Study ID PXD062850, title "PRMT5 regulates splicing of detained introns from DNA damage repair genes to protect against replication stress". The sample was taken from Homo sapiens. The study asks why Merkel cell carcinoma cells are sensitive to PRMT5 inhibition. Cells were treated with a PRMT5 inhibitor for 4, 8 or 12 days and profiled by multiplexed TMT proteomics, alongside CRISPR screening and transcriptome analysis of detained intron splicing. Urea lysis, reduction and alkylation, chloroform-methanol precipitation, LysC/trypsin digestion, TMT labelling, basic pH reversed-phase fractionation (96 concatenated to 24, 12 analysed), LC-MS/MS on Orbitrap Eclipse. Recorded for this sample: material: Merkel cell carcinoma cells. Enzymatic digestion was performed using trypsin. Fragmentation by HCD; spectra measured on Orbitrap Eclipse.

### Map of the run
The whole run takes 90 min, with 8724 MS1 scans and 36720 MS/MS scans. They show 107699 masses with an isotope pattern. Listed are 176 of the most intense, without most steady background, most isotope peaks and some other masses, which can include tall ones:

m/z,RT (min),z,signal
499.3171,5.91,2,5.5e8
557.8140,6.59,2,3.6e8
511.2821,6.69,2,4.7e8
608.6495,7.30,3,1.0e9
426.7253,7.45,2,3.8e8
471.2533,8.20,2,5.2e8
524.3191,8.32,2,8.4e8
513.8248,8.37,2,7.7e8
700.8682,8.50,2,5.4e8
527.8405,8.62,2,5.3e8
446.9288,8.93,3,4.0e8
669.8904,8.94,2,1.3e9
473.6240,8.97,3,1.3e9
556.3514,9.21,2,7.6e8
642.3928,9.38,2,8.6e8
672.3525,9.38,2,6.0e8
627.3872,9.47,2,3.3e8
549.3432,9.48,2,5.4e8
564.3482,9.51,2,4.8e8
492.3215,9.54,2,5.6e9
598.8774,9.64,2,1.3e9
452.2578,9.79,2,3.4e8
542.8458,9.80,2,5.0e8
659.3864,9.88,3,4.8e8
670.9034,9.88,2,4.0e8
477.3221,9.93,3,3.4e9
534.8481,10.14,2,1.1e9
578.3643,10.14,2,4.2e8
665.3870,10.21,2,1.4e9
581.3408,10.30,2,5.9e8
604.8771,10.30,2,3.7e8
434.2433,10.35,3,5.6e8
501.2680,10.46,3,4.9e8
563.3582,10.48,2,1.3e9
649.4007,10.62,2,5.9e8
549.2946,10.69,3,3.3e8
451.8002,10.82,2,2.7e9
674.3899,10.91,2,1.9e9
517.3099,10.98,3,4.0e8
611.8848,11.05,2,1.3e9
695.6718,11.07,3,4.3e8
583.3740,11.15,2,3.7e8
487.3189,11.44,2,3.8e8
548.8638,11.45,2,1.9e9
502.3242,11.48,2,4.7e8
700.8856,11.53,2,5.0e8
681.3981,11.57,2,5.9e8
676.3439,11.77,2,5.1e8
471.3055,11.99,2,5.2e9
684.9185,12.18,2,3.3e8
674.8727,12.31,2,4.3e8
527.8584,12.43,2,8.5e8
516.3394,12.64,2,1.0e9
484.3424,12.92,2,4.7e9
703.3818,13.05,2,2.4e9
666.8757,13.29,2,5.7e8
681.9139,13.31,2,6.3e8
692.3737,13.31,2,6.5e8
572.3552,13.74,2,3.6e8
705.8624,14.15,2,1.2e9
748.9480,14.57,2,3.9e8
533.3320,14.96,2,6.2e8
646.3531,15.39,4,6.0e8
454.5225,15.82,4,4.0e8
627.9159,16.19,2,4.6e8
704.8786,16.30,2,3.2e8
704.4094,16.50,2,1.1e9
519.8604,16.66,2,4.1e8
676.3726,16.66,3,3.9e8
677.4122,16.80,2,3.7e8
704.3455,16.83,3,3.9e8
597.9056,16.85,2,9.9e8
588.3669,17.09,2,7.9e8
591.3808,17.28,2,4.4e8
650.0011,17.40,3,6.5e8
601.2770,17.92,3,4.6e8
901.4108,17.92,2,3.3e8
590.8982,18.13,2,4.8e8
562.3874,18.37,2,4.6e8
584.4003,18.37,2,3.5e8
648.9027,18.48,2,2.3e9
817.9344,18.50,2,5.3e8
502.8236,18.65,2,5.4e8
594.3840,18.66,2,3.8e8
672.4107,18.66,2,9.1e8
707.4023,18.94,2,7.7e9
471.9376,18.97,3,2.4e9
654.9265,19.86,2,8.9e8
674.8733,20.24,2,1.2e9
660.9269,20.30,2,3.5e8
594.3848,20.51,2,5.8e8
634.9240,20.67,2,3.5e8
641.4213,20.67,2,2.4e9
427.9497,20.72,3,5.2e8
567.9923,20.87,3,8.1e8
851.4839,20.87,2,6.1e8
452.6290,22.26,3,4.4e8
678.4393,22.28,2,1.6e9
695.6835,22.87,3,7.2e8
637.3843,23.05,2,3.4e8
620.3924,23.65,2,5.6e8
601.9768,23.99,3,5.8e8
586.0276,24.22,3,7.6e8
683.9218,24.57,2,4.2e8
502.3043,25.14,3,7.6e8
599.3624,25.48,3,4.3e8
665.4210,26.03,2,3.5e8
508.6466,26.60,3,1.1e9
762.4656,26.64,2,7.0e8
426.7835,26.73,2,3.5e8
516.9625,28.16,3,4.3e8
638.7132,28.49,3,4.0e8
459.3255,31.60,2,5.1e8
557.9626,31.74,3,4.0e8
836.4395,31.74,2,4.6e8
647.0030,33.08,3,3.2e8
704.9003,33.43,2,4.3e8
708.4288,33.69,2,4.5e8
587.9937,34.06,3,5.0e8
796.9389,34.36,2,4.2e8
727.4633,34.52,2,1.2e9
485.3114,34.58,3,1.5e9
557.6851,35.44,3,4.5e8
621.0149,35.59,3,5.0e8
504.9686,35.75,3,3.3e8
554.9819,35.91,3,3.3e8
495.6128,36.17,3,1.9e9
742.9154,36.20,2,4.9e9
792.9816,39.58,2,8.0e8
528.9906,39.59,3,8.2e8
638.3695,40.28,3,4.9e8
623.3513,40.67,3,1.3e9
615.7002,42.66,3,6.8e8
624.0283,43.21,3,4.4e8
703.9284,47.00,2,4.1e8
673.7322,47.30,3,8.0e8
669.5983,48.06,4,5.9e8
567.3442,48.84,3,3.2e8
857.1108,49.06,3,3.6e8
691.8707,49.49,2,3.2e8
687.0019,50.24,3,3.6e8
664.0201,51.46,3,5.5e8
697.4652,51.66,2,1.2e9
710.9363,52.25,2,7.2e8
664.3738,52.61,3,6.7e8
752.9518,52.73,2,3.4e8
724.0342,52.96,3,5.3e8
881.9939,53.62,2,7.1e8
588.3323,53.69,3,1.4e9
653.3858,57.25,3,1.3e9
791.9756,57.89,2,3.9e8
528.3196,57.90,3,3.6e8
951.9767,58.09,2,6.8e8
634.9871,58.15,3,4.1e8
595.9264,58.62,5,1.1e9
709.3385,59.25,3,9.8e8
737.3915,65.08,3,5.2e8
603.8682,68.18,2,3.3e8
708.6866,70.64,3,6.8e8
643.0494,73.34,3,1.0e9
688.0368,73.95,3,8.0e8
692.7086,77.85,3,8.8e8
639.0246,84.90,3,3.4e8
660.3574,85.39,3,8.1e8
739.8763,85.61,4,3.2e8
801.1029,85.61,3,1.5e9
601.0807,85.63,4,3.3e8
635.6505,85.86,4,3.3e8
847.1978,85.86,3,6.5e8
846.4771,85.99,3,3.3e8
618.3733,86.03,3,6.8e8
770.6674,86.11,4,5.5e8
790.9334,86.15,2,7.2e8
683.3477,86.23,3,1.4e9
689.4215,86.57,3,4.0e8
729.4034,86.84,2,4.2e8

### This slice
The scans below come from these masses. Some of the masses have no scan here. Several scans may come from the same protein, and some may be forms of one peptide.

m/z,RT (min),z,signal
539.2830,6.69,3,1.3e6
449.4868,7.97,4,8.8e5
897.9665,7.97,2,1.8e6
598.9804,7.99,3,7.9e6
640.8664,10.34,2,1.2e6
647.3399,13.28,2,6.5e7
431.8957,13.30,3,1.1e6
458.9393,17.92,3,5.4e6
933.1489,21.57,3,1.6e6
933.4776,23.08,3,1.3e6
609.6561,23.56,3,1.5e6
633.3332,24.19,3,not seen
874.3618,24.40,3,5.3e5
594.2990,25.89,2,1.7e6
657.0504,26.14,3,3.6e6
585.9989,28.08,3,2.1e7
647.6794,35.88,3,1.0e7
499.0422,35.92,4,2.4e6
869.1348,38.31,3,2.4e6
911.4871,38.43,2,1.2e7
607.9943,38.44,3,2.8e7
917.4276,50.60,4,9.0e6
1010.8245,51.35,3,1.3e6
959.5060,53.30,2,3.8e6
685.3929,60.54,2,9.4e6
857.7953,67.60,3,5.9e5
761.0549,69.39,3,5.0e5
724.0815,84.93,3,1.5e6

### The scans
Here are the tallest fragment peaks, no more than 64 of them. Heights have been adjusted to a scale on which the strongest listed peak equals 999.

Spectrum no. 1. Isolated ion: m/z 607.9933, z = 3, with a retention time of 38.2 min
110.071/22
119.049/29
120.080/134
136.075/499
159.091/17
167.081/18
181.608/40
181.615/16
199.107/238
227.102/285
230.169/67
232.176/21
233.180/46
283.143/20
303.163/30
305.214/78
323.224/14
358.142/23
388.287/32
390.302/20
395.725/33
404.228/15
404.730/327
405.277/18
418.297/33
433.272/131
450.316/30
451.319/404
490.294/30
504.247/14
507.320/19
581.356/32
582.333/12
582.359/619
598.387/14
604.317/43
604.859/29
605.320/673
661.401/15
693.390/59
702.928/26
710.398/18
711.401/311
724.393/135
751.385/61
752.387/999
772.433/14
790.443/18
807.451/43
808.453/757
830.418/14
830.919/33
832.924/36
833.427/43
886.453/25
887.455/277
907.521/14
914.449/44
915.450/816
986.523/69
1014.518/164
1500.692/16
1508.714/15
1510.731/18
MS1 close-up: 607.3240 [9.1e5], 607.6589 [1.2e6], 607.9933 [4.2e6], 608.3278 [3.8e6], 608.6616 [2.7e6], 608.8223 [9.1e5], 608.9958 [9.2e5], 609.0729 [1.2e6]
Peptide call: [+304.2071]-QGDFYVPEMK[+304.2071]
Est. probability: 0.99
Interpreted peaks:
| m/z | ion |
|---|---|
| 752.387 | b4 |
| 915.450 | b5 |
| 808.453 | y4 |
| 605.320 | b3 |
| 582.359 | y2 |
| 136.075 | imm Y |
| 451.319 | y1 |
| 404.730 | y4^2 |
| 711.401 | y3 |
| 227.102 | internal PE |
| 887.455 | a5 |
| 199.107 | internal PE-28 |
| 1014.518 | b6 |
| 724.393 | a4 |
| 120.080 | imm F |
| 433.272 | b1 |
| 305.214 | whole tag |
| 986.523 | a6 |
| 693.390 | y3-18 |
| 395.725 | y4-18^2 |
| 490.294 | b2 |
| 358.142 | internal PEM |
| 405.277 | a1 |
| 790.443 | y4-18 |
| 907.521 | y5 |

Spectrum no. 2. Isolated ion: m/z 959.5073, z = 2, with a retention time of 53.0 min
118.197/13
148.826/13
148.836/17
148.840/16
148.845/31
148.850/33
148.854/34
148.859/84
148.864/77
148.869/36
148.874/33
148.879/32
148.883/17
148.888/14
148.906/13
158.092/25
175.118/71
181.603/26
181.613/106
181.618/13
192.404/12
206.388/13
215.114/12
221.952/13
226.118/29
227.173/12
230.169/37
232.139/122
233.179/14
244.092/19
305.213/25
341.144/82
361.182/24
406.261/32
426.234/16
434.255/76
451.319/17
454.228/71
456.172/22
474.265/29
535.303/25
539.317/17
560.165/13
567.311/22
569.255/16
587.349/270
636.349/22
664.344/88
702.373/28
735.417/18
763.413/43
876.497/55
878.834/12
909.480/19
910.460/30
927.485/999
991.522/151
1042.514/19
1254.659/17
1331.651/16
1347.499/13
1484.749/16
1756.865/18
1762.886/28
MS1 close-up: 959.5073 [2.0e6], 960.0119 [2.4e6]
Peptide call: [+304.2071]-ETEVIDPQDLLEGR
Est. probability: 0.99
Interpreted peaks:
| m/z | ion |
|---|---|
| 927.485 | y8 |
| 587.349 | y5 |
| 991.522 | b6 |
| 232.139 | y2 |
| 664.344 | b3 |
| 341.144 | internal DPQ |
| 434.255 | b1 |
| 175.118 | y1 |
| 454.228 | internal IDPQ |
| 876.497 | b5 |
| 763.413 | b4 |
| 406.261 | a1 |
| 910.460 | y8-17 |
| 474.265 | y4 |
| 226.118 | internal PQ |
| 702.373 | y6 |
| 158.092 | y1-17 |
| 535.303 | b2 |
| 305.213 | whole tag |
| 361.182 | y3 |
| 636.349 | a3 |
| 567.311 | internal PQDLL |
| 456.172 | internal DPQD |
| 1042.514 | y9 |
| 244.092 | internal QD |
| 909.480 | y8-18 |
| 735.417 | a4 |
| 1254.659 | y11 |
| 1484.749 | y13 |
| 1331.651 | b9 |
| 215.114 | y2-17 |
| 227.173 | internal LL |

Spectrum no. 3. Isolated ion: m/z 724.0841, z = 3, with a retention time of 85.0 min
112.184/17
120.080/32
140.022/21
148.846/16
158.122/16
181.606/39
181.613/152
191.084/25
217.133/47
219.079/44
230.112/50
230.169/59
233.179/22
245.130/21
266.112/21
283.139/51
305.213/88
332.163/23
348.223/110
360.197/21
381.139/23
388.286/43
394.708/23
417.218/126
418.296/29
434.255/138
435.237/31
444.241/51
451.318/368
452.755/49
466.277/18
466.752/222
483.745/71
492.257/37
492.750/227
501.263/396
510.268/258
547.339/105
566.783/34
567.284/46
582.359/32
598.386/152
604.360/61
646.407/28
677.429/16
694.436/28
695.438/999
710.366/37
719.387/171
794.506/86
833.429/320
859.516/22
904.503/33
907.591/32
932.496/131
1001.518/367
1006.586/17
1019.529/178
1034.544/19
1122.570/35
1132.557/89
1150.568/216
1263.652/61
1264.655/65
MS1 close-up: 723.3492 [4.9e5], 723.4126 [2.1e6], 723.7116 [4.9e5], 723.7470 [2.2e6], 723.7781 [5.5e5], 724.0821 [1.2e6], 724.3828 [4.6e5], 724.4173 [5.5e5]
Peptide call: [+304.2071]-ELGDNVSMILVPFK[+304.2071]
Est. probability: 0.99
Interpreted peaks:
| m/z | ion |
|---|---|
| 695.438 | y3 |
| 451.318 | y1 |
| 1001.518 | b7-18 |
| 833.429 | b5 |
| 1150.568 | b8 |
| 1019.529 | b7 |
| 719.387 | b4 |
| 598.386 | y2 |
| 434.255 | b1 |
| 932.496 | b6 |
| 348.223 | y3^2 |
| 547.339 | b2 |
| 1132.557 | b8-18 |
| 305.213 | whole tag |
| 794.506 | y4 |
| 1264.655 | b9 M+1 |
| 1263.652 | b9 |
| 604.360 | b3 |
| 219.079 | internal SM |
| 1122.570 | a8 |
| 904.503 | a6 |
| 120.080 | imm F |
| 907.591 | y5 |
| 191.084 | internal SM-28 |
| 332.163 | internal SMI |
| 245.130 | internal MI |
| 677.429 | y3-18 |

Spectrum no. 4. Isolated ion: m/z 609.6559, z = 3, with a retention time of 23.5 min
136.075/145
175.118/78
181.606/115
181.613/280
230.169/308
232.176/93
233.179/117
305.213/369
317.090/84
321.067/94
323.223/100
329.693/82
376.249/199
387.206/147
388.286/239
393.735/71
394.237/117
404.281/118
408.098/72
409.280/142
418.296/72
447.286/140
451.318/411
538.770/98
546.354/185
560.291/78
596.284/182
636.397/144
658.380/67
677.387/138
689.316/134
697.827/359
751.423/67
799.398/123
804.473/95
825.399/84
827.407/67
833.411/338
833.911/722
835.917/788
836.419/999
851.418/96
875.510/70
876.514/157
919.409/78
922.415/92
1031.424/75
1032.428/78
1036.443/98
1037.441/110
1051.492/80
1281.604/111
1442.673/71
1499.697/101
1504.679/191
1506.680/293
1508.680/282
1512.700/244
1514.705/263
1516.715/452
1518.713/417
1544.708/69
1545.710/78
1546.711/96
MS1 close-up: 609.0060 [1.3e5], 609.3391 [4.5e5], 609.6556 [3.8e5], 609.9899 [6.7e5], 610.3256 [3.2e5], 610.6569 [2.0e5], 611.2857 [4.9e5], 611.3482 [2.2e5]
Peptide call: [+304.2071]-AAVMVYDDANK[+304.2071] and a sodium ion in place of a proton (+21.982 Da), position not fixed by the fragments
Est. probability: 0.40
Other candidates: none of these, 0.60
Interpreted peaks:
| m/z | ion |
|---|---|
| 451.318 | y1 |
| 305.213 | whole tag |
| 376.249 | b1 |
| 546.354 | b3 |
| 387.206 | y4^2 |
| 136.075 | imm Y |
| 636.397 | y3 |
| 447.286 | b2 |
| 677.387 | b4 |
| 1281.604 | y8 |
| 1051.492 | y6 |

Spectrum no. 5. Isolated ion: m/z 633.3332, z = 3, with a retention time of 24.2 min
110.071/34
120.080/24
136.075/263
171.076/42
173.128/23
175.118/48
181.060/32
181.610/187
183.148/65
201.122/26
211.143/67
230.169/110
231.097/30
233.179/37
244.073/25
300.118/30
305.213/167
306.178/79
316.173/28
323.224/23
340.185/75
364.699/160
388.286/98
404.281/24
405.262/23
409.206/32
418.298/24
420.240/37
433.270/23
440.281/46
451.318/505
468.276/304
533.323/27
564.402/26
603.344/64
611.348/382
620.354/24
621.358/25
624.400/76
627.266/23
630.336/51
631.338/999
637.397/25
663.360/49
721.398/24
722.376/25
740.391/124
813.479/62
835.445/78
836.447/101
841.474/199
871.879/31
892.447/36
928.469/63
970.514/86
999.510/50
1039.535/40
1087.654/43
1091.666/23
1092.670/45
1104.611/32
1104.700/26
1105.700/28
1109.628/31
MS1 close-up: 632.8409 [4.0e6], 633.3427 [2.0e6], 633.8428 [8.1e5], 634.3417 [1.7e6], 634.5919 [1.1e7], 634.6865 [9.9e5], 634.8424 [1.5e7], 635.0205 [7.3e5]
Peptide call: [+304.2071]-YYPLESTEC[+57.0215]K[+304.2071]
Est. probability: 0.99
Interpreted peaks:
| m/z | ion |
|---|---|
| 631.338 | b2 |
| 451.318 | y1 |
| 611.348 | y2 |
| 468.276 | b1 |
| 136.075 | imm Y |
| 841.474 | b4 |
| 305.213 | whole tag |
| 740.391 | y3 |
| 970.514 | b5 |
| 306.178 | y2^2 |
| 340.185 | internal PLE |
| 211.143 | internal PL |
| 183.148 | internal PL-28 |
| 603.344 | a2 |
| 928.469 | y5 |
| 813.479 | a4 |
| 440.281 | a1 |
| 1039.535 | b6-18 |
| 231.097 | internal TE |
| 722.376 | y3-18 |

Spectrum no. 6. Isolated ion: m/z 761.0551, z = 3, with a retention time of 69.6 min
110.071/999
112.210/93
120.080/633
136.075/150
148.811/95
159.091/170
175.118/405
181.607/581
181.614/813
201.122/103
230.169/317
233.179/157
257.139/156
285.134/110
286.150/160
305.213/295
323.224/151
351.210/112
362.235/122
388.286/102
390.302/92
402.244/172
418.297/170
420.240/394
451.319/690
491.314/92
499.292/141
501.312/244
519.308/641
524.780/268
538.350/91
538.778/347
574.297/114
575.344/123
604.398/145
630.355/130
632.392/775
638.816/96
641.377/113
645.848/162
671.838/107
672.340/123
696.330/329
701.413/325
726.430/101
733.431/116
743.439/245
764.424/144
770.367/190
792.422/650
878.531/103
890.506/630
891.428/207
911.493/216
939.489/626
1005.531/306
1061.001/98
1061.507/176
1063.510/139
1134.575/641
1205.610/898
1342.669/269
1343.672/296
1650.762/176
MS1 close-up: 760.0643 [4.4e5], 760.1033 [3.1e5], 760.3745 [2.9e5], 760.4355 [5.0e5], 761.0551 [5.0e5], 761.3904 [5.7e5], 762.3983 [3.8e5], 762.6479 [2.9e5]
Peptide call: [+304.2071]-DVIC[+57.0215]FHAEDFLEVVQR
Est. probability: 0.99
Interpreted peaks:
| m/z | ion |
|---|---|
| 110.071 | imm H |
| 1205.610 | y10 |
| 632.392 | b3 |
| 792.422 | b4 |
| 519.308 | b2 |
| 1134.575 | y9 |
| 120.080 | imm F |
| 890.506 | y7 |
| 939.489 | b5 |
| 175.118 | y1 |
| 420.240 | b1 |
| 538.778 | b6^2 |
| 696.330 | b9^2 |
| 1005.531 | y8 |
| 1343.672 | y11 M+1 |
| 305.213 | whole tag |
| 1342.669 | y11 |
| 743.439 | y6 |
| 501.312 | y4 |
| 911.493 | a5 |
| 402.244 | y3 |
| 286.150 | y2-17 |
| 257.139 | internal FH-28 |
| 604.398 | a3 |
| 764.424 | a4 |
| 630.355 | y5 |
| 672.340 | y11^2 M+1 |
| 574.297 | b7^2 |
| 285.134 | internal FH |
| 671.838 | y11^2 |
| 638.816 | b8^2 |
| 491.314 | a2 |

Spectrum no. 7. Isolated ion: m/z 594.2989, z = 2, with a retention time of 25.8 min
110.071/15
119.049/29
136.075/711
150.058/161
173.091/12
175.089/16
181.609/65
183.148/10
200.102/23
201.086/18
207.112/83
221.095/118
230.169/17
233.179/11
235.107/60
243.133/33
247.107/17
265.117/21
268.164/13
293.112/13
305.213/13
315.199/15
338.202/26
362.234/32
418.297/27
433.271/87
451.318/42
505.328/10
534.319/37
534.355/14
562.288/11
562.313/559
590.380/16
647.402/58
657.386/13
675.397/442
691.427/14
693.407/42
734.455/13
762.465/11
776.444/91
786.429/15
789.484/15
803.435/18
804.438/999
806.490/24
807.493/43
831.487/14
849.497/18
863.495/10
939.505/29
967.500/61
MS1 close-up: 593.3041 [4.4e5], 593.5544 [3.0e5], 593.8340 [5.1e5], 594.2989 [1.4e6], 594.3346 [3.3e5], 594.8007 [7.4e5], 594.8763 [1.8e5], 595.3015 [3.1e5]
Peptide call: [+304.2071]-GAEIEYAM
Est. probability: 0.99
Interpreted peaks:
| m/z | ion |
|---|---|
| 804.438 | b5 |
| 136.075 | imm Y |
| 562.313 | b3 |
| 675.397 | b4 |
| 150.058 | y1 |
| 221.095 | y2 |
| 776.444 | a5 |
| 433.271 | b2 |
| 207.112 | internal YA-28 |
| 967.500 | b6 |
| 235.107 | internal YA |
| 647.402 | a4 |
| 534.319 | a3 |
| 243.133 | internal EI |
| 362.234 | b1 |
| 939.505 | a6 |
| 265.117 | internal EY-28 |
| 201.086 | internal AE |
| 786.429 | b5-18 |
| 293.112 | internal EY |
| 657.386 | b4-18 |
| 305.213 | whole tag |
| 173.091 | internal AE-28 |

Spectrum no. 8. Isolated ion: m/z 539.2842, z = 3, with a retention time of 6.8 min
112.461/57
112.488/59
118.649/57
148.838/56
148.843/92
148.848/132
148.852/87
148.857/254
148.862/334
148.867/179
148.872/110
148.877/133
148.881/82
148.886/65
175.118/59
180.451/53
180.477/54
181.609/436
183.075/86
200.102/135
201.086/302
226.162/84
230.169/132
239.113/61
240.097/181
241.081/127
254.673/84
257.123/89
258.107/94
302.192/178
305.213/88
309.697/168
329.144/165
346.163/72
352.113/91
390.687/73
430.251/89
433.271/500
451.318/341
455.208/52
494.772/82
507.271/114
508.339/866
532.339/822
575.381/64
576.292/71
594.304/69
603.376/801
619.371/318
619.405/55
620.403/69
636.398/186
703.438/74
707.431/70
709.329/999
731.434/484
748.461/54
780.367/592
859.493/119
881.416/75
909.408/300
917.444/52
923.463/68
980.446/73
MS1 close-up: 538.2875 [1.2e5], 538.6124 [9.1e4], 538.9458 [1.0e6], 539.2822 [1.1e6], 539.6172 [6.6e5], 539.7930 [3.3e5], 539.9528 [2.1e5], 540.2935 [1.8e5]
Peptide call: [+304.2071]-SDSDAEAQGK[+304.2071]
Est. probability: 0.99
Interpreted peaks:
| m/z | ion |
|---|---|
| 709.329 | b4 |
| 508.339 | y2 |
| 780.367 | b5 |
| 451.318 | y1 |
| 619.371 | y3-17 |
| 909.408 | b6 |
| 636.398 | y3 |
| 329.144 | internal EAQ |
| 507.271 | b2 |
| 257.123 | internal AQG |
| 305.213 | whole tag |
| 254.673 | y2^2 |
| 226.162 | y1^2 |
| 881.416 | a6 |
| 980.446 | b7 |
| 576.292 | b3-18 |
| 707.431 | y4 |
| 594.304 | b3 |

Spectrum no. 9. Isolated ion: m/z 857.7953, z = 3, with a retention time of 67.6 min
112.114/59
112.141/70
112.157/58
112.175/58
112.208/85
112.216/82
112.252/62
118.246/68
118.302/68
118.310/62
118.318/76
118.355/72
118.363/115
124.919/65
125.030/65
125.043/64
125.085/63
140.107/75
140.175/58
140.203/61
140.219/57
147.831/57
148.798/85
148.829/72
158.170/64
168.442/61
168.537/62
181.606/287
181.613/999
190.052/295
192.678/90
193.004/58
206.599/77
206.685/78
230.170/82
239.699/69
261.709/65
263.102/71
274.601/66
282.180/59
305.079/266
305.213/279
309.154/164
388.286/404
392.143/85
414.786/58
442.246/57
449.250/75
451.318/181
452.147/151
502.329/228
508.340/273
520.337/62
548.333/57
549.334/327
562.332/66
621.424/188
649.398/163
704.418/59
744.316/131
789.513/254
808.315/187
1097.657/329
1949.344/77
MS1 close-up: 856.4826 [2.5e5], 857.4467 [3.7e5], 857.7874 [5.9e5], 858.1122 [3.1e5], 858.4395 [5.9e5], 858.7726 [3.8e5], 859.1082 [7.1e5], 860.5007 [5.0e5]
Peptide call: [+42.0106]-M[+15.9949]DFENLFSK[+304.2071]PPNPALGK[+304.2071]
Est. probability: 0.99
Interpreted peaks:
| m/z | ion |
|---|---|
| 1097.657 | y8 |
| 549.334 | y8^2 |
| 190.052 | b1 |
| 305.213 | whole tag |
| 508.340 | y2 |
| 305.079 | b2 |
| 789.513 | y5 |
| 621.424 | y3 |
| 808.315 | b6 |
| 451.318 | y1 |
| 309.154 | internal PPN |
| 452.147 | b3 |
| 744.316 | b6-64 |
| 392.143 | internal DFE |
| 282.180 | internal PAL |

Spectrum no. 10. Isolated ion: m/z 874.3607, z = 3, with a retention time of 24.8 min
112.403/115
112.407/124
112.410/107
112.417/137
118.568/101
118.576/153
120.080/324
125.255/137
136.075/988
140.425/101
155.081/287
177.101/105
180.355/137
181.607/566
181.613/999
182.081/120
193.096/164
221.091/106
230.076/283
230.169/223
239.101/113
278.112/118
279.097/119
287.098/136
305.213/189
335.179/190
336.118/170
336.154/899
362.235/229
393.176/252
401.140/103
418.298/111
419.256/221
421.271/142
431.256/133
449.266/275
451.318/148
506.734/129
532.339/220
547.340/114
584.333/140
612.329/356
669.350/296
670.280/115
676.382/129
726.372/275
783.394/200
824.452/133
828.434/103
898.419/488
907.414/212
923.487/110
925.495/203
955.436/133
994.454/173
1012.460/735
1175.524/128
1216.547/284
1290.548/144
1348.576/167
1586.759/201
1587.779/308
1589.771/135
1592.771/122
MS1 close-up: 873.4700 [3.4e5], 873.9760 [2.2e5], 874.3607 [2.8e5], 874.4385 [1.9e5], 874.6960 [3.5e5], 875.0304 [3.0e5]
Peptide call: no confident match

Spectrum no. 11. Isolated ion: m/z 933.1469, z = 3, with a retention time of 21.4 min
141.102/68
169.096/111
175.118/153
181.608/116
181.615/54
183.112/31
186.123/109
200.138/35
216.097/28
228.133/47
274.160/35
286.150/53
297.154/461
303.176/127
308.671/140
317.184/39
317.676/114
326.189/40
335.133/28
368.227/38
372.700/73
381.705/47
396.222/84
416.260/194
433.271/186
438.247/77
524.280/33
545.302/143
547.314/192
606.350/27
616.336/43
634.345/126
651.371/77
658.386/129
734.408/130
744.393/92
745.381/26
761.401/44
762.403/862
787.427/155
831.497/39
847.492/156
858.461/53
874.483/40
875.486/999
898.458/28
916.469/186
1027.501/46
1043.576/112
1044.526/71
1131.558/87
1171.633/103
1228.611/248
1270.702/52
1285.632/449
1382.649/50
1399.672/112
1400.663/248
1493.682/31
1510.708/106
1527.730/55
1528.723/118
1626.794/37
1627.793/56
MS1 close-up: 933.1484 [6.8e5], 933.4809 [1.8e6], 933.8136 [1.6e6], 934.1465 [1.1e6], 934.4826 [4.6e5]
Peptide call: [+304.2071]-QNSQLPAQVQNGPSQEELEIQR
Est. probability: 0.99
Interpreted peaks:
| m/z | ion |
|---|---|
| 875.486 | b5 |
| 762.403 | b4 |
| 297.154 | internal PAQ |
| 1285.632 | y11 |
| 1228.611 | y10 |
| 416.260 | y3 |
| 547.314 | b2 |
| 433.271 | b1 |
| 916.469 | y7 |
| 847.492 | a5 |
| 787.427 | y6 |
| 175.118 | y1 |
| 545.302 | y4 |
| 734.408 | a4 |
| 658.386 | y5 |
| 303.176 | y2 |
| 634.345 | b3 |
| 1043.576 | b7 |
| 1399.672 | y12 |
| 169.096 | internal PA |
| 1510.708 | y13-17 |
| 1171.633 | b8 |
| 744.393 | b4-18 |
| 1131.558 | y9 |
| 396.222 | internal PAQV |
| 1044.526 | y8 |
| 141.102 | internal PA-28 |
| 1627.793 | y14 M+1 |
| 1527.730 | y13 |
| 858.461 | b5-17 |
| 286.150 | y2-17 |
| 1270.702 | b9 |
| 1382.649 | y12-17 |
| 228.133 | internal QV |
| 1027.501 | y8-17 |
| 616.336 | b3-18 |
| 1626.794 | y14 |
| 200.138 | internal QV-28 |
| 524.280 | internal PAQVQ |
| 898.458 | y7-18 |
| 216.097 | internal SQ |
| 606.350 | a3 |
| 745.381 | b4-17 |

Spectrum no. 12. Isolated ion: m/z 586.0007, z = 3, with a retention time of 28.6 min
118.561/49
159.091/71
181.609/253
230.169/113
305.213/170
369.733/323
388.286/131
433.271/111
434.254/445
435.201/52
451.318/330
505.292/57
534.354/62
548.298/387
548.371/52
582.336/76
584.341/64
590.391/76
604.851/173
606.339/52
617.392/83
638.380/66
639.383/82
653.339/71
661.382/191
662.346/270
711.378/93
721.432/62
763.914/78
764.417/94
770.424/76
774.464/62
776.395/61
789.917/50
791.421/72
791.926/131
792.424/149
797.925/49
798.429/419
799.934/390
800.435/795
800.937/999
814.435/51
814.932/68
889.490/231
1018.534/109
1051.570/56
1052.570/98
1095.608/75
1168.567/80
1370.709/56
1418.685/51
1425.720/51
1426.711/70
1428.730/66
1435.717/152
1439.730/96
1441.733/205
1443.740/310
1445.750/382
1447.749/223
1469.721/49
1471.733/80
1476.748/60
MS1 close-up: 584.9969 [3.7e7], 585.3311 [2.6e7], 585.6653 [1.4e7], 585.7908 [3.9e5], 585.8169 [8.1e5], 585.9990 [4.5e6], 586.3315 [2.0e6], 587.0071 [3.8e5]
Peptide call: [+304.2071]-QDILDEMRK[+304.2071]
Est. probability: 0.99
Interpreted peaks:
| m/z | ion |
|---|---|
| 434.254 | y4^2 |
| 548.298 | b2 |
| 451.318 | y1 |
| 369.733 | y3^2 |
| 889.490 | b5 |
| 661.382 | b3 |
| 604.851 | y7^2 |
| 305.213 | whole tag |
| 433.271 | b1 |
| 1018.534 | b6 |
| 590.391 | y2-17 |
| 1095.608 | y6 |
| 653.339 | b8^2 |
| 774.464 | b4 |
| 721.432 | y3-17 |

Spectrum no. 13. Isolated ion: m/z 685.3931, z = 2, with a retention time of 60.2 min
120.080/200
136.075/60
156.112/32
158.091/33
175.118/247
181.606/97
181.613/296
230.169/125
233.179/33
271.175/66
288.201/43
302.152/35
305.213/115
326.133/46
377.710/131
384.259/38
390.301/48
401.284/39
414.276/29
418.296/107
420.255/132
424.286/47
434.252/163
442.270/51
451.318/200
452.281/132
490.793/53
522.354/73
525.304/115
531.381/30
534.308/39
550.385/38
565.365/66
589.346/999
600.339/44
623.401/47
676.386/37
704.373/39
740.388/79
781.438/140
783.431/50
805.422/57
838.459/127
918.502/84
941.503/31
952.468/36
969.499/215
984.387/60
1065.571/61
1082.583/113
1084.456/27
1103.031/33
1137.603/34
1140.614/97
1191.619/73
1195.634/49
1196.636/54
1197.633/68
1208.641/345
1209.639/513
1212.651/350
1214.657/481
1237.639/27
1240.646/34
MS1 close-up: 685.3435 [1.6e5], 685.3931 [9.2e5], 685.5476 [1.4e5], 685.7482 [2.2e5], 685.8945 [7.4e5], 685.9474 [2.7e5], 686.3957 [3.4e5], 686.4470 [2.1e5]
Peptide call: [+304.2071]-FLTDGMLLR
Est. probability: 0.99
Interpreted peaks:
| m/z | ion |
|---|---|
| 589.346 | y5 |
| 175.118 | y1 |
| 969.499 | b6 |
| 120.080 | imm F |
| 781.438 | b4 |
| 452.281 | b1 |
| 838.459 | b5 |
| 305.213 | whole tag |
| 1082.583 | b7 |
| 918.502 | y8 |
| 565.365 | b2 |
| 271.175 | y2-17 |
| 805.422 | y7 |
| 424.286 | a1 |
| 288.201 | y2 |
| 401.284 | y3 |
| 704.373 | y6 |
| 384.259 | y3-17 |
| 676.386 | p-18^2 |
| 302.152 | internal GML |
| 158.091 | y1-17 |
| 941.503 | a6 |

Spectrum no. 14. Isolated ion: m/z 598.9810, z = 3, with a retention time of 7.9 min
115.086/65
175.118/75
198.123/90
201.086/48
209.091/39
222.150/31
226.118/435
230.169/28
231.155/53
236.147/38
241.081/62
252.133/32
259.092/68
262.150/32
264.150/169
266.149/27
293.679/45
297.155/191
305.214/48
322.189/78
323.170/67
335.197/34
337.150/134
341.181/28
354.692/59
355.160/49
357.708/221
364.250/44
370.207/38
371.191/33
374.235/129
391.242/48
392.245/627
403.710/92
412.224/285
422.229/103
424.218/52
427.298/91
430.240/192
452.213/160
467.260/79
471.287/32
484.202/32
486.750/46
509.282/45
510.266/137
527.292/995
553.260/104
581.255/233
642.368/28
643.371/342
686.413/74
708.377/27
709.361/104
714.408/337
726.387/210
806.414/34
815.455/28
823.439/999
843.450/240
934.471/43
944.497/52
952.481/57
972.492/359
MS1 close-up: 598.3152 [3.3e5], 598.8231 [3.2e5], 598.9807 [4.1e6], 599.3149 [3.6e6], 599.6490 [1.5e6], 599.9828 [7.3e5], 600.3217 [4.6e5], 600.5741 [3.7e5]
Peptide call: [+304.2071]-SPPGAEEPQAPPASR
Est. probability: 0.99
Interpreted peaks:
| m/z | ion |
|---|---|
| 823.439 | y8 |
| 527.292 | y5 |
| 392.245 | b1 |
| 226.118 | internal PQ |
| 972.492 | b7 |
| 643.371 | b4 |
| 714.408 | b5 |
| 412.224 | y8^2 |
| 843.450 | b6 |
| 581.255 | internal PPGAEE |
| 726.387 | y7 |
| 430.240 | y4 |
| 297.155 | internal PQA |
| 264.150 | y5^2 |
| 452.213 | internal PPGAE |
| 510.266 | y5-17 |
| 337.150 | internal EPQ-18 |
| 709.361 | y7-17 |
| 403.710 | y8-17^2 |
| 198.123 | internal PQ-28 |
| 175.118 | y1 |
| 686.413 | a5 |
| 259.092 | internal EE |
| 323.170 | internal PPGA |
| 241.081 | internal EE-18 |
| 354.692 | y7-18^2 |
| 952.481 | y9 |
| 944.497 | a7 |
| 355.160 | internal EPQ |
| 201.086 | internal AE |
| 305.214 | whole tag |
| 509.282 | y5-18 |
| 364.250 | a1 |
| 934.471 | y9-18 |
| 806.414 | y8-17 |
| 471.287 | b2-18 |
| 252.133 | internal PPG |
| 484.202 | internal EEPQ |
| 262.150 | y2 |
| 815.455 | a6 |
| 266.149 | internal APP |
| 708.377 | y7-18 |

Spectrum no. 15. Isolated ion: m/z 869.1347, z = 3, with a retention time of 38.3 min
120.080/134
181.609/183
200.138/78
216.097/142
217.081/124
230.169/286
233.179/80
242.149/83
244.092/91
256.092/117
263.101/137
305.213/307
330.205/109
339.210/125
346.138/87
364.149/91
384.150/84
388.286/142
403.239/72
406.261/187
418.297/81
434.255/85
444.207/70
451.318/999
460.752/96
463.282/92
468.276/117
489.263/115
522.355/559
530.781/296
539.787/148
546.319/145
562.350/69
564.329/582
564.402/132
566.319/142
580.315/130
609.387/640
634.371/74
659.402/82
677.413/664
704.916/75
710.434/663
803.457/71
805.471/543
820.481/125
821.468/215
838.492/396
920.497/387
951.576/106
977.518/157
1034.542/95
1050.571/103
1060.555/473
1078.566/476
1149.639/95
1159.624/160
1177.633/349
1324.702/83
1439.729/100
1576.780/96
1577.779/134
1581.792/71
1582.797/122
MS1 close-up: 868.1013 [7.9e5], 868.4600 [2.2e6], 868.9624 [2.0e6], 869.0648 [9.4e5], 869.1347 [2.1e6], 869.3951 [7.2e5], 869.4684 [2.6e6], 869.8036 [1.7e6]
Peptide call: [+304.2071]-TGTLQDGTVFDTNIQTSAK[+304.2071]
Est. probability: 0.99
Interpreted peaks:
| m/z | ion |
|---|---|
| 451.318 | y1 |
| 677.413 | b4 |
| 710.434 | y4 |
| 609.387 | y3 |
| 564.329 | b3 |
| 522.355 | y2 |
| 805.471 | b5 |
| 1078.566 | b8 |
| 1060.555 | b8-18 |
| 838.492 | y5 |
| 920.497 | b6 |
| 1177.633 | b9 |
| 305.213 | whole tag |
| 821.468 | y5-17 |
| 406.261 | b1 |
| 1159.624 | b9-18 |
| 977.518 | b7 |
| 546.319 | b3-18 |
| 216.097 | internal TN |
| 263.101 | internal FD |
| 120.080 | imm F |
| 820.481 | y5-18 |
| 217.081 | internal DT |
| 951.576 | y6 |
| 1050.571 | a8 |
| 1439.729 | b11 |
| 1149.639 | y8-17 |
| 463.282 | b2 |
| 364.149 | internal FDT |
| 244.092 | internal QD |
| 346.138 | internal FDT-18 |
| 1324.702 | b10 |
| 242.149 | internal LQ |
| 659.402 | b4-18 |
| 444.207 | internal DTNI |

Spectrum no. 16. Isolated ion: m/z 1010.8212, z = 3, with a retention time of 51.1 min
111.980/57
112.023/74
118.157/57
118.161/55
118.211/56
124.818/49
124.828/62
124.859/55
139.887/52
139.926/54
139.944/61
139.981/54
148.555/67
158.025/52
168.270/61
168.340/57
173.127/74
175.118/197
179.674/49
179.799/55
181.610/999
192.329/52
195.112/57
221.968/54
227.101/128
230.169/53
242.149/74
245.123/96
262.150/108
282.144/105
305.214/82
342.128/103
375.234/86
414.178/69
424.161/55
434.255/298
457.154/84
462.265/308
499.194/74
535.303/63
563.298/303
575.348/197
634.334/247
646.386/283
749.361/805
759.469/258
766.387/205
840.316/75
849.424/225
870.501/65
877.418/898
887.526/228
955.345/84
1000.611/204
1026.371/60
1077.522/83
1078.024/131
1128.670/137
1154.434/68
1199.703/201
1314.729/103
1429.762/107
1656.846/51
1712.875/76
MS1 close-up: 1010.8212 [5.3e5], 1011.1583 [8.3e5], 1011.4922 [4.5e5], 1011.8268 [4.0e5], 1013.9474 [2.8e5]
Peptide call: [+304.2071]-EEADQPPSC[+57.0215]GPEDDAQLQLALSLSR
Est. probability: 0.99
Interpreted peaks:
| m/z | ion |
|---|---|
| 877.418 | b5 |
| 749.361 | b4 |
| 462.265 | y4 |
| 563.298 | b2 |
| 434.255 | b1 |
| 646.386 | y6 |
| 759.469 | y7 |
| 634.334 | b3 |
| 887.526 | y8 |
| 849.424 | a5 |
| 1000.611 | y9 |
| 1199.703 | y11 |
| 175.118 | y1 |
| 575.348 | y5 |
| 1128.670 | y10 |
| 1078.024 | y20^2 M+1 |
| 227.101 | internal PE |
| 262.150 | y2 |
| 1429.762 | y13 |
| 282.144 | internal PPS |
| 342.128 | internal PED |
| 1314.729 | y12 |
| 245.123 | y2-17 |
| 375.234 | y3 |
| 457.154 | internal PEDD |
| 1077.522 | y20^2 |
| 305.214 | whole tag |
| 1712.875 | y16 |
| 242.149 | internal QL |
| 499.194 | internal PPSC[+57.0215]G |
| 870.501 | y8-17 |
| 535.303 | a2 |
| 195.112 | internal PP |

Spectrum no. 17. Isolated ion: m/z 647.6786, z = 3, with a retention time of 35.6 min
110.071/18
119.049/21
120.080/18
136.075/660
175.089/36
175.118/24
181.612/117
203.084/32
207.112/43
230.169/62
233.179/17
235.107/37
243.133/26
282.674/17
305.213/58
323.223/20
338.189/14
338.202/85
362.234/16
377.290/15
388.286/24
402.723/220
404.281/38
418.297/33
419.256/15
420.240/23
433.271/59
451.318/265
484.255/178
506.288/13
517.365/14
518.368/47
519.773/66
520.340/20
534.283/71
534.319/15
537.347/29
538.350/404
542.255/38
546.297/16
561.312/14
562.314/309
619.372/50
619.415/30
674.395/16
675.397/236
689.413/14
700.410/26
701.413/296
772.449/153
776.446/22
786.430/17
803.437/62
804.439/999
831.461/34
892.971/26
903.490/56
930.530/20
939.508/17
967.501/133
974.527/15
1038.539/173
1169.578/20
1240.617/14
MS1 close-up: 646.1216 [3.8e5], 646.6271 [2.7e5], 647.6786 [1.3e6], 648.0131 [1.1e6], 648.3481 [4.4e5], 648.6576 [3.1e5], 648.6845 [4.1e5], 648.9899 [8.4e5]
Relative to scan 7, the neutral mass is about 753.43 Da heavier. The peaks in common include scan 7's b1, b2, b3, b4, b5 and b6. Moved by the same mass: that scan's y1 to 903.490 (y5 here), y2 to 974.527 (y6 here).
Peptide call: [+304.2071]-GAEIEYAMAYSK[+304.2071]
Est. probability: 0.99
Interpreted peaks:
| m/z | ion |
|---|---|
| 804.439 | b5 |
| 136.075 | imm Y |
| 538.350 | y2 |
| 562.314 | b3 |
| 701.413 | y3 |
| 451.318 | y1 |
| 675.397 | b4 |
| 1038.539 | b7 |
| 772.449 | y4 |
| 967.501 | b6 |
| 433.271 | b2 |
| 305.213 | whole tag |
| 903.490 | y5 |
| 207.112 | internal YA-28 |
| 235.107 | internal YA |
| 175.089 | internal AM-28 |
| 203.084 | internal AM |
| 243.133 | internal EI |
| 776.446 | a5 |
| 520.340 | y2-18 |
| 1169.578 | b8 |
| 786.430 | b5-18 |
| 939.508 | a6 |
| 362.234 | b1 |
| 974.527 | y6 |
| 534.319 | a3 |
| 1240.617 | b9 |

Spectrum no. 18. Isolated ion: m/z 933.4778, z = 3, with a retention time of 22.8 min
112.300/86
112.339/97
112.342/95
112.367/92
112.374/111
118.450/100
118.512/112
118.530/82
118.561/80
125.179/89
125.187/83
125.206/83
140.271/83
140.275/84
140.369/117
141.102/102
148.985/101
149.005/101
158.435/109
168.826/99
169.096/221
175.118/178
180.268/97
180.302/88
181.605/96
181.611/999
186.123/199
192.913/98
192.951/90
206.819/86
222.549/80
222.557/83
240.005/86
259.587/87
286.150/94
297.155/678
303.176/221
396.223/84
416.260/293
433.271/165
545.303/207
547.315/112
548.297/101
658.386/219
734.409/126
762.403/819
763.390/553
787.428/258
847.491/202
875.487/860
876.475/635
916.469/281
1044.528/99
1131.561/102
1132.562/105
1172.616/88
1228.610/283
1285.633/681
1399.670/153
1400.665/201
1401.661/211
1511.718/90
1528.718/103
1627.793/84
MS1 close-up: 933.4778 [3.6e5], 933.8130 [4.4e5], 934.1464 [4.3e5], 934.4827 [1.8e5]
Relative to scan 11, this peptide measures about 0.99 Da heavier. Shared peaks include that scan's y4, y5, y6, y7, y8, y9, y10 and y11. Moved by the same mass: that scan's y12 to 1400.665, y13 to 1528.718, y14 to 1627.793.
Peptide call: [+304.2071]-QNSQLPAQVQN[+0.9840]GPSQEELEIQR
Est. probability: 0.95
Interpreted peaks:
| m/z | ion |
|---|---|
| 875.487 | b5 |
| 762.403 | b4 |
| 1285.633 | y11 |
| 297.155 | internal PAQ |
| 416.260 | y3 |
| 1228.610 | y10 |
| 916.469 | y7 |
| 787.428 | y6 |
| 169.096 | internal PA |
| 303.176 | y2 |
| 658.386 | y5 |
| 1401.661 | y12 M+1 |
| 545.303 | y4 |
| 847.491 | a5 |
| 1400.665 | y12 |
| 175.118 | y1 |
| 433.271 | b1 |
| 734.409 | a4 |
| 547.315 | b2 |
| 1132.562 | y9 M+1 |
| 1528.718 | y13 |
| 1131.561 | y9 |
| 141.102 | internal PA-28 |
| 1044.528 | y8 |
| 286.150 | y2-17 |
| 396.223 | internal PAQV |
| 1627.793 | y14 |

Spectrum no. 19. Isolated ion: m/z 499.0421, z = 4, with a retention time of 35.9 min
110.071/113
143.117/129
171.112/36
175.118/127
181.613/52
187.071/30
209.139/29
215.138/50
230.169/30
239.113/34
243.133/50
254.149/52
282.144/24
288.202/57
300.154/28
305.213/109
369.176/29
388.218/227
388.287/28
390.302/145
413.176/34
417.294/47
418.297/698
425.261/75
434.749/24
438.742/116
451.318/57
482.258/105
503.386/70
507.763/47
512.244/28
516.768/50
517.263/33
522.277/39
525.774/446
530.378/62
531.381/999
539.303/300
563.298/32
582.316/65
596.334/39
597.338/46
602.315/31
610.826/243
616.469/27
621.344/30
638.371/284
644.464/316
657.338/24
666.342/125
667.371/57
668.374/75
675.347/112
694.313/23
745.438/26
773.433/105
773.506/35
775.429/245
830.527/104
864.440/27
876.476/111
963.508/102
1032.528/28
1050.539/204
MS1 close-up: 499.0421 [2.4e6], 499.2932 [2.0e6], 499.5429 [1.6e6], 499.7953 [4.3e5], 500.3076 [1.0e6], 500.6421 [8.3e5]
Peptide call: [+304.2071]-LLLEGISSTHVNHLR
Est. probability: 0.99
Interpreted peaks:
| m/z | ion |
|---|---|
| 531.381 | b2 |
| 418.297 | b1 |
| 525.774 | y9^2 |
| 644.464 | b3 |
| 539.303 | y4 |
| 638.371 | y5 |
| 775.429 | y6 |
| 610.826 | y11^2 |
| 388.218 | y6^2 |
| 1050.539 | y9 |
| 390.302 | a1 |
| 143.117 | internal GI-28 |
| 175.118 | y1 |
| 666.342 | y12-18^2 |
| 438.742 | y7^2 |
| 110.071 | imm H |
| 675.347 | y12^2 |
| 876.476 | y7 |
| 305.213 | whole tag |
| 482.258 | y8^2 |
| 830.527 | b5 |
| 963.508 | y8 |
| 425.261 | y3 |
| 503.386 | a2 |
| 582.316 | y10^2 |
| 288.202 | y2 |
| 243.133 | internal LE |
| 215.138 | internal LE-28 |
| 516.768 | y9-18^2 |
| 522.277 | y4-17 |
| 171.112 | internal GI |
| 773.506 | b4 |
| 413.176 | internal SSTH |
| 239.113 | internal TH |
| 517.263 | y9-17^2 |
| 602.315 | y11-17^2 |
| 187.071 | internal EG |
| 621.344 | y5-17 |
| 1032.528 | y9-18 |
| 300.154 | internal LEG |
| 616.469 | a3 |
| 282.144 | internal LEG-18 |

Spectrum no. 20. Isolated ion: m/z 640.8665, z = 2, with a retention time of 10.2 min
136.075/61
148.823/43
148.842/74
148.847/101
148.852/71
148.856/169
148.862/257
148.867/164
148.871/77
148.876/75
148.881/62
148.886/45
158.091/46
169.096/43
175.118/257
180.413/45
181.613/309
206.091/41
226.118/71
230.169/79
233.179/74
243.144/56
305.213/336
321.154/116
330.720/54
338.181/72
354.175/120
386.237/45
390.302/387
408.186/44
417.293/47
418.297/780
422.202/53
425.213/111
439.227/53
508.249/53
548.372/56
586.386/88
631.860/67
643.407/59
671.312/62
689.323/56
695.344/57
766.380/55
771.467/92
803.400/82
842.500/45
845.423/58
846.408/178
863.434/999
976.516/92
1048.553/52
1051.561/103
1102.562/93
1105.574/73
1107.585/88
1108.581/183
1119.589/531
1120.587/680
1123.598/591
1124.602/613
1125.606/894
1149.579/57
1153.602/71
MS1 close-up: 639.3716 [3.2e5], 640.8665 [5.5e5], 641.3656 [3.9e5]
Peptide call: [+304.2071]-LPAGQATYR
Est. probability: 0.99
Interpreted peaks:
| m/z | ion |
|---|---|
| 863.434 | y8 |
| 418.297 | b1 |
| 390.302 | a1 |
| 305.213 | whole tag |
| 175.118 | y1 |
| 846.408 | y8-17 |
| 354.175 | internal PAGQ |
| 321.154 | y2-17 |
| 425.213 | internal PAGQA |
| 771.467 | b5 |
| 586.386 | b3 |
| 338.181 | y2 |
| 226.118 | internal PAG |
| 631.860 | p-18^2 |
| 136.075 | imm Y |
| 643.407 | b4 |
| 845.423 | y8-18 |
| 695.344 | y6 |
| 766.380 | y7 |
| 422.202 | y3-17 |
| 439.227 | y3 |
| 158.091 | y1-17 |
| 842.500 | b6 |

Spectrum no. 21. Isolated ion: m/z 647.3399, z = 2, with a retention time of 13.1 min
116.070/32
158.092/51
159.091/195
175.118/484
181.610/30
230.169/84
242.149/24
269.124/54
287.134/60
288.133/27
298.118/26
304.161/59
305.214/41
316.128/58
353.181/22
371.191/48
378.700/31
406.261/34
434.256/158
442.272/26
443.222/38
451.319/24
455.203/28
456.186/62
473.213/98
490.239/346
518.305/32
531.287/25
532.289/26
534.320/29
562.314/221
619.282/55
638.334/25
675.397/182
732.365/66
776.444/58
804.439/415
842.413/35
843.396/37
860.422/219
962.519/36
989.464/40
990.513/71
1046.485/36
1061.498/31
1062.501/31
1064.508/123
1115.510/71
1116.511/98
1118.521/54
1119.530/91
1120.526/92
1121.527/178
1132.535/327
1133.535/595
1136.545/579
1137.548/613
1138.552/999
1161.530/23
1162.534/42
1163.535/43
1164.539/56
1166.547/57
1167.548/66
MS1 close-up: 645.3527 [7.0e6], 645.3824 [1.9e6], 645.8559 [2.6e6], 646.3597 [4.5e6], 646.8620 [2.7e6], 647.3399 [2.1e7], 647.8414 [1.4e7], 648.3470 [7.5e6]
Peptide call: [+304.2071]-EQLEWER
Est. probability: 0.99
Interpreted peaks:
| m/z | ion |
|---|---|
| 175.118 | y1 |
| 804.439 | b4 |
| 490.239 | y3 |
| 562.314 | b2 |
| 860.422 | y6 |
| 159.091 | imm W |
| 675.397 | b3 |
| 434.256 | b1 |
| 473.213 | y3-17 |
| 990.513 | b5 |
| 732.365 | y5 |
| 287.134 | y2-17 |
| 304.161 | y2 |
| 776.444 | a4 |
| 619.282 | y4 |
| 158.092 | y1-17 |
| 371.191 | internal QLE |
| 305.214 | whole tag |
| 843.396 | y6-17 |
| 962.519 | a5 |
| 842.413 | y6-18 |
| 406.261 | a1 |
| 534.320 | a2 |
| 638.334 | p-18^2 |
| 353.181 | internal QLE-18 |

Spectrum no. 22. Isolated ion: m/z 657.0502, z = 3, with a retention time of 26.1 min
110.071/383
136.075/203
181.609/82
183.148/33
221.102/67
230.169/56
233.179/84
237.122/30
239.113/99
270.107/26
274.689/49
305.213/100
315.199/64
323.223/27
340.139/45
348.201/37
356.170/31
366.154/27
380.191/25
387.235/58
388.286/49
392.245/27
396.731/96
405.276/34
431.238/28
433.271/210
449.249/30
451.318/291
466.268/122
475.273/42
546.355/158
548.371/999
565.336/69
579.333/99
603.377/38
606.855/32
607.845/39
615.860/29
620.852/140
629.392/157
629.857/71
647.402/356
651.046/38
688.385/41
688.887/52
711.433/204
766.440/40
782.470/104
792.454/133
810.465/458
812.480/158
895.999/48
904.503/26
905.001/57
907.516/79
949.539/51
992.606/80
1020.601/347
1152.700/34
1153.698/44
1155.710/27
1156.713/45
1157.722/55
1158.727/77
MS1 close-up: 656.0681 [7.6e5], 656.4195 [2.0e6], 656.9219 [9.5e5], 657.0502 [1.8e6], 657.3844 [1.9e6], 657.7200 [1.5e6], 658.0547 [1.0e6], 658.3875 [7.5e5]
Peptide call: [+304.2071]-QLTYPLHTYPK[+304.2071]
Est. probability: 0.99
Interpreted peaks:
| m/z | ion |
|---|---|
| 548.371 | y2 |
| 810.465 | b4 |
| 110.071 | imm H |
| 647.402 | b3 |
| 1020.601 | b6 |
| 451.318 | y1 |
| 433.271 | b1 |
| 711.433 | y3 |
| 136.075 | imm Y |
| 546.355 | b2 |
| 812.480 | y4 |
| 629.392 | b3-18 |
| 620.852 | b8-18^2 |
| 792.454 | b4-18 |
| 466.268 | y5-18^2 |
| 782.470 | a4 |
| 305.213 | whole tag |
| 239.113 | internal HT |
| 579.333 | b7^2 |
| 992.606 | a6 |
| 907.516 | b5 |
| 629.857 | b8^2 |
| 221.102 | internal HT-18 |
| 949.539 | y5 |
| 274.689 | y2^2 |
| 475.273 | y5^2 |
| 651.046 | p-18^3 |
| 348.201 | internal PLH |
| 405.276 | a1 |
| 449.249 | internal PLHT |

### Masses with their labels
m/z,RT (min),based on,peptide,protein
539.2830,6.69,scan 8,[+304.2071]-SDSDAEAQGK[+304.2071],PRKAA1
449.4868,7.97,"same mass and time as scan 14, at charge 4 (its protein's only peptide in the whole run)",[+304.2071]-SPPGAEEPQAPPASR,RETREG3 (rests on one peptide)
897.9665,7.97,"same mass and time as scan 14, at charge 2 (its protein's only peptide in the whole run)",[+304.2071]-SPPGAEEPQAPPASR,RETREG3 (rests on one peptide)
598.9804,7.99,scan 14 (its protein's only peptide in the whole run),[+304.2071]-SPPGAEEPQAPPASR,RETREG3 (rests on one peptide)
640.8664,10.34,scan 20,[+304.2071]-LPAGQATYR,KAT14
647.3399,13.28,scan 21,[+304.2071]-EQLEWER,ENAH
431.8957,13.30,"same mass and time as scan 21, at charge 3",[+304.2071]-EQLEWER,ENAH
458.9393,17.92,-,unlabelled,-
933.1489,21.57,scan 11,[+304.2071]-QNSQLPAQVQNGPSQEELEIQR,ENAH
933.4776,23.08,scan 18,[+304.2071]-QNSQLPAQVQN[+0.9840]GPSQEELEIQR,ENAH
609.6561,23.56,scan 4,[+304.2071]-AAVMVYDDANK[+304.2071] with a sodium ion in place of a proton (+21.982 Da) (unlocalised) (only a guess),"ENAH, if the peptide is right"
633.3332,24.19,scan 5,[+304.2071]-YYPLESTEC[+57.0215]K[+304.2071],KAT14
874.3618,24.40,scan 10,unlabelled,-
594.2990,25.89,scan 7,[+304.2071]-GAEIEYAM,MYDGF
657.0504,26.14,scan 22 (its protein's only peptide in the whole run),[+304.2071]-QLTYPLHTYPK[+304.2071],TMEM59 (rests on one peptide)
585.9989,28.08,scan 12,[+304.2071]-QDILDEMRK[+304.2071],ENAH
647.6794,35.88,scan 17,[+304.2071]-GAEIEYAMAYSK[+304.2071],MYDGF
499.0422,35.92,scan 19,[+304.2071]-LLLEGISSTHVNHLR,SH3GLB2
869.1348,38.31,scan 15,[+304.2071]-TGTLQDGTVFDTNIQTSAK[+304.2071],FKBP3
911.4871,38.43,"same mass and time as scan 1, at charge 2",[+304.2071]-QGDFYVPEMK[+304.2071],TEX264
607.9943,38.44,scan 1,[+304.2071]-QGDFYVPEMK[+304.2071],TEX264
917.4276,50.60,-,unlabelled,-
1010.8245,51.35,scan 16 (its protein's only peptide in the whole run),[+304.2071]-EEADQPPSC[+57.0215]GPEDDAQLQLALSLSR,EPN1 (rests on one peptide)
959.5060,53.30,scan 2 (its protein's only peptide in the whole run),[+304.2071]-ETEVIDPQDLLEGR,SDC4 (rests on one peptide)
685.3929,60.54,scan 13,[+304.2071]-FLTDGMLLR,DHX33
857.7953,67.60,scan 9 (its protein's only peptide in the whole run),[+42.0106]-M[+15.9949]DFENLFSK[+304.2071]PPNPALGK[+304.2071],ZC3H8 (rests on one peptide)
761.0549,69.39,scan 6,[+304.2071]-DVIC[+57.0215]FHAEDFLEVVQR,RSBN1L
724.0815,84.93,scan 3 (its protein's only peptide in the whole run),[+304.2071]-ELGDNVSMILVPFK[+304.2071],ST3GAL1 (rests on one peptide)

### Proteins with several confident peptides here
- Scans 5 and 20: 2 peptides of Cysteine-rich protein 2-binding protein (KAT14, Q9H8E8). These scans cover residues 536-544 and 764-773 of its 782 residues.
- Scans 7 and 17: 2 peptides of Myeloid-derived growth factor (MYDGF, Q969H8). These scans cover residues 114-125 of its 173 residues.
- Scans 11, 12, 18 and 21: 3 peptides of Protein enabled homolog (ENAH, Q8N8S7). These scans cover residues 123-144, 254-260 and 560-568 of its 591 residues. Scan 4 may belong here too.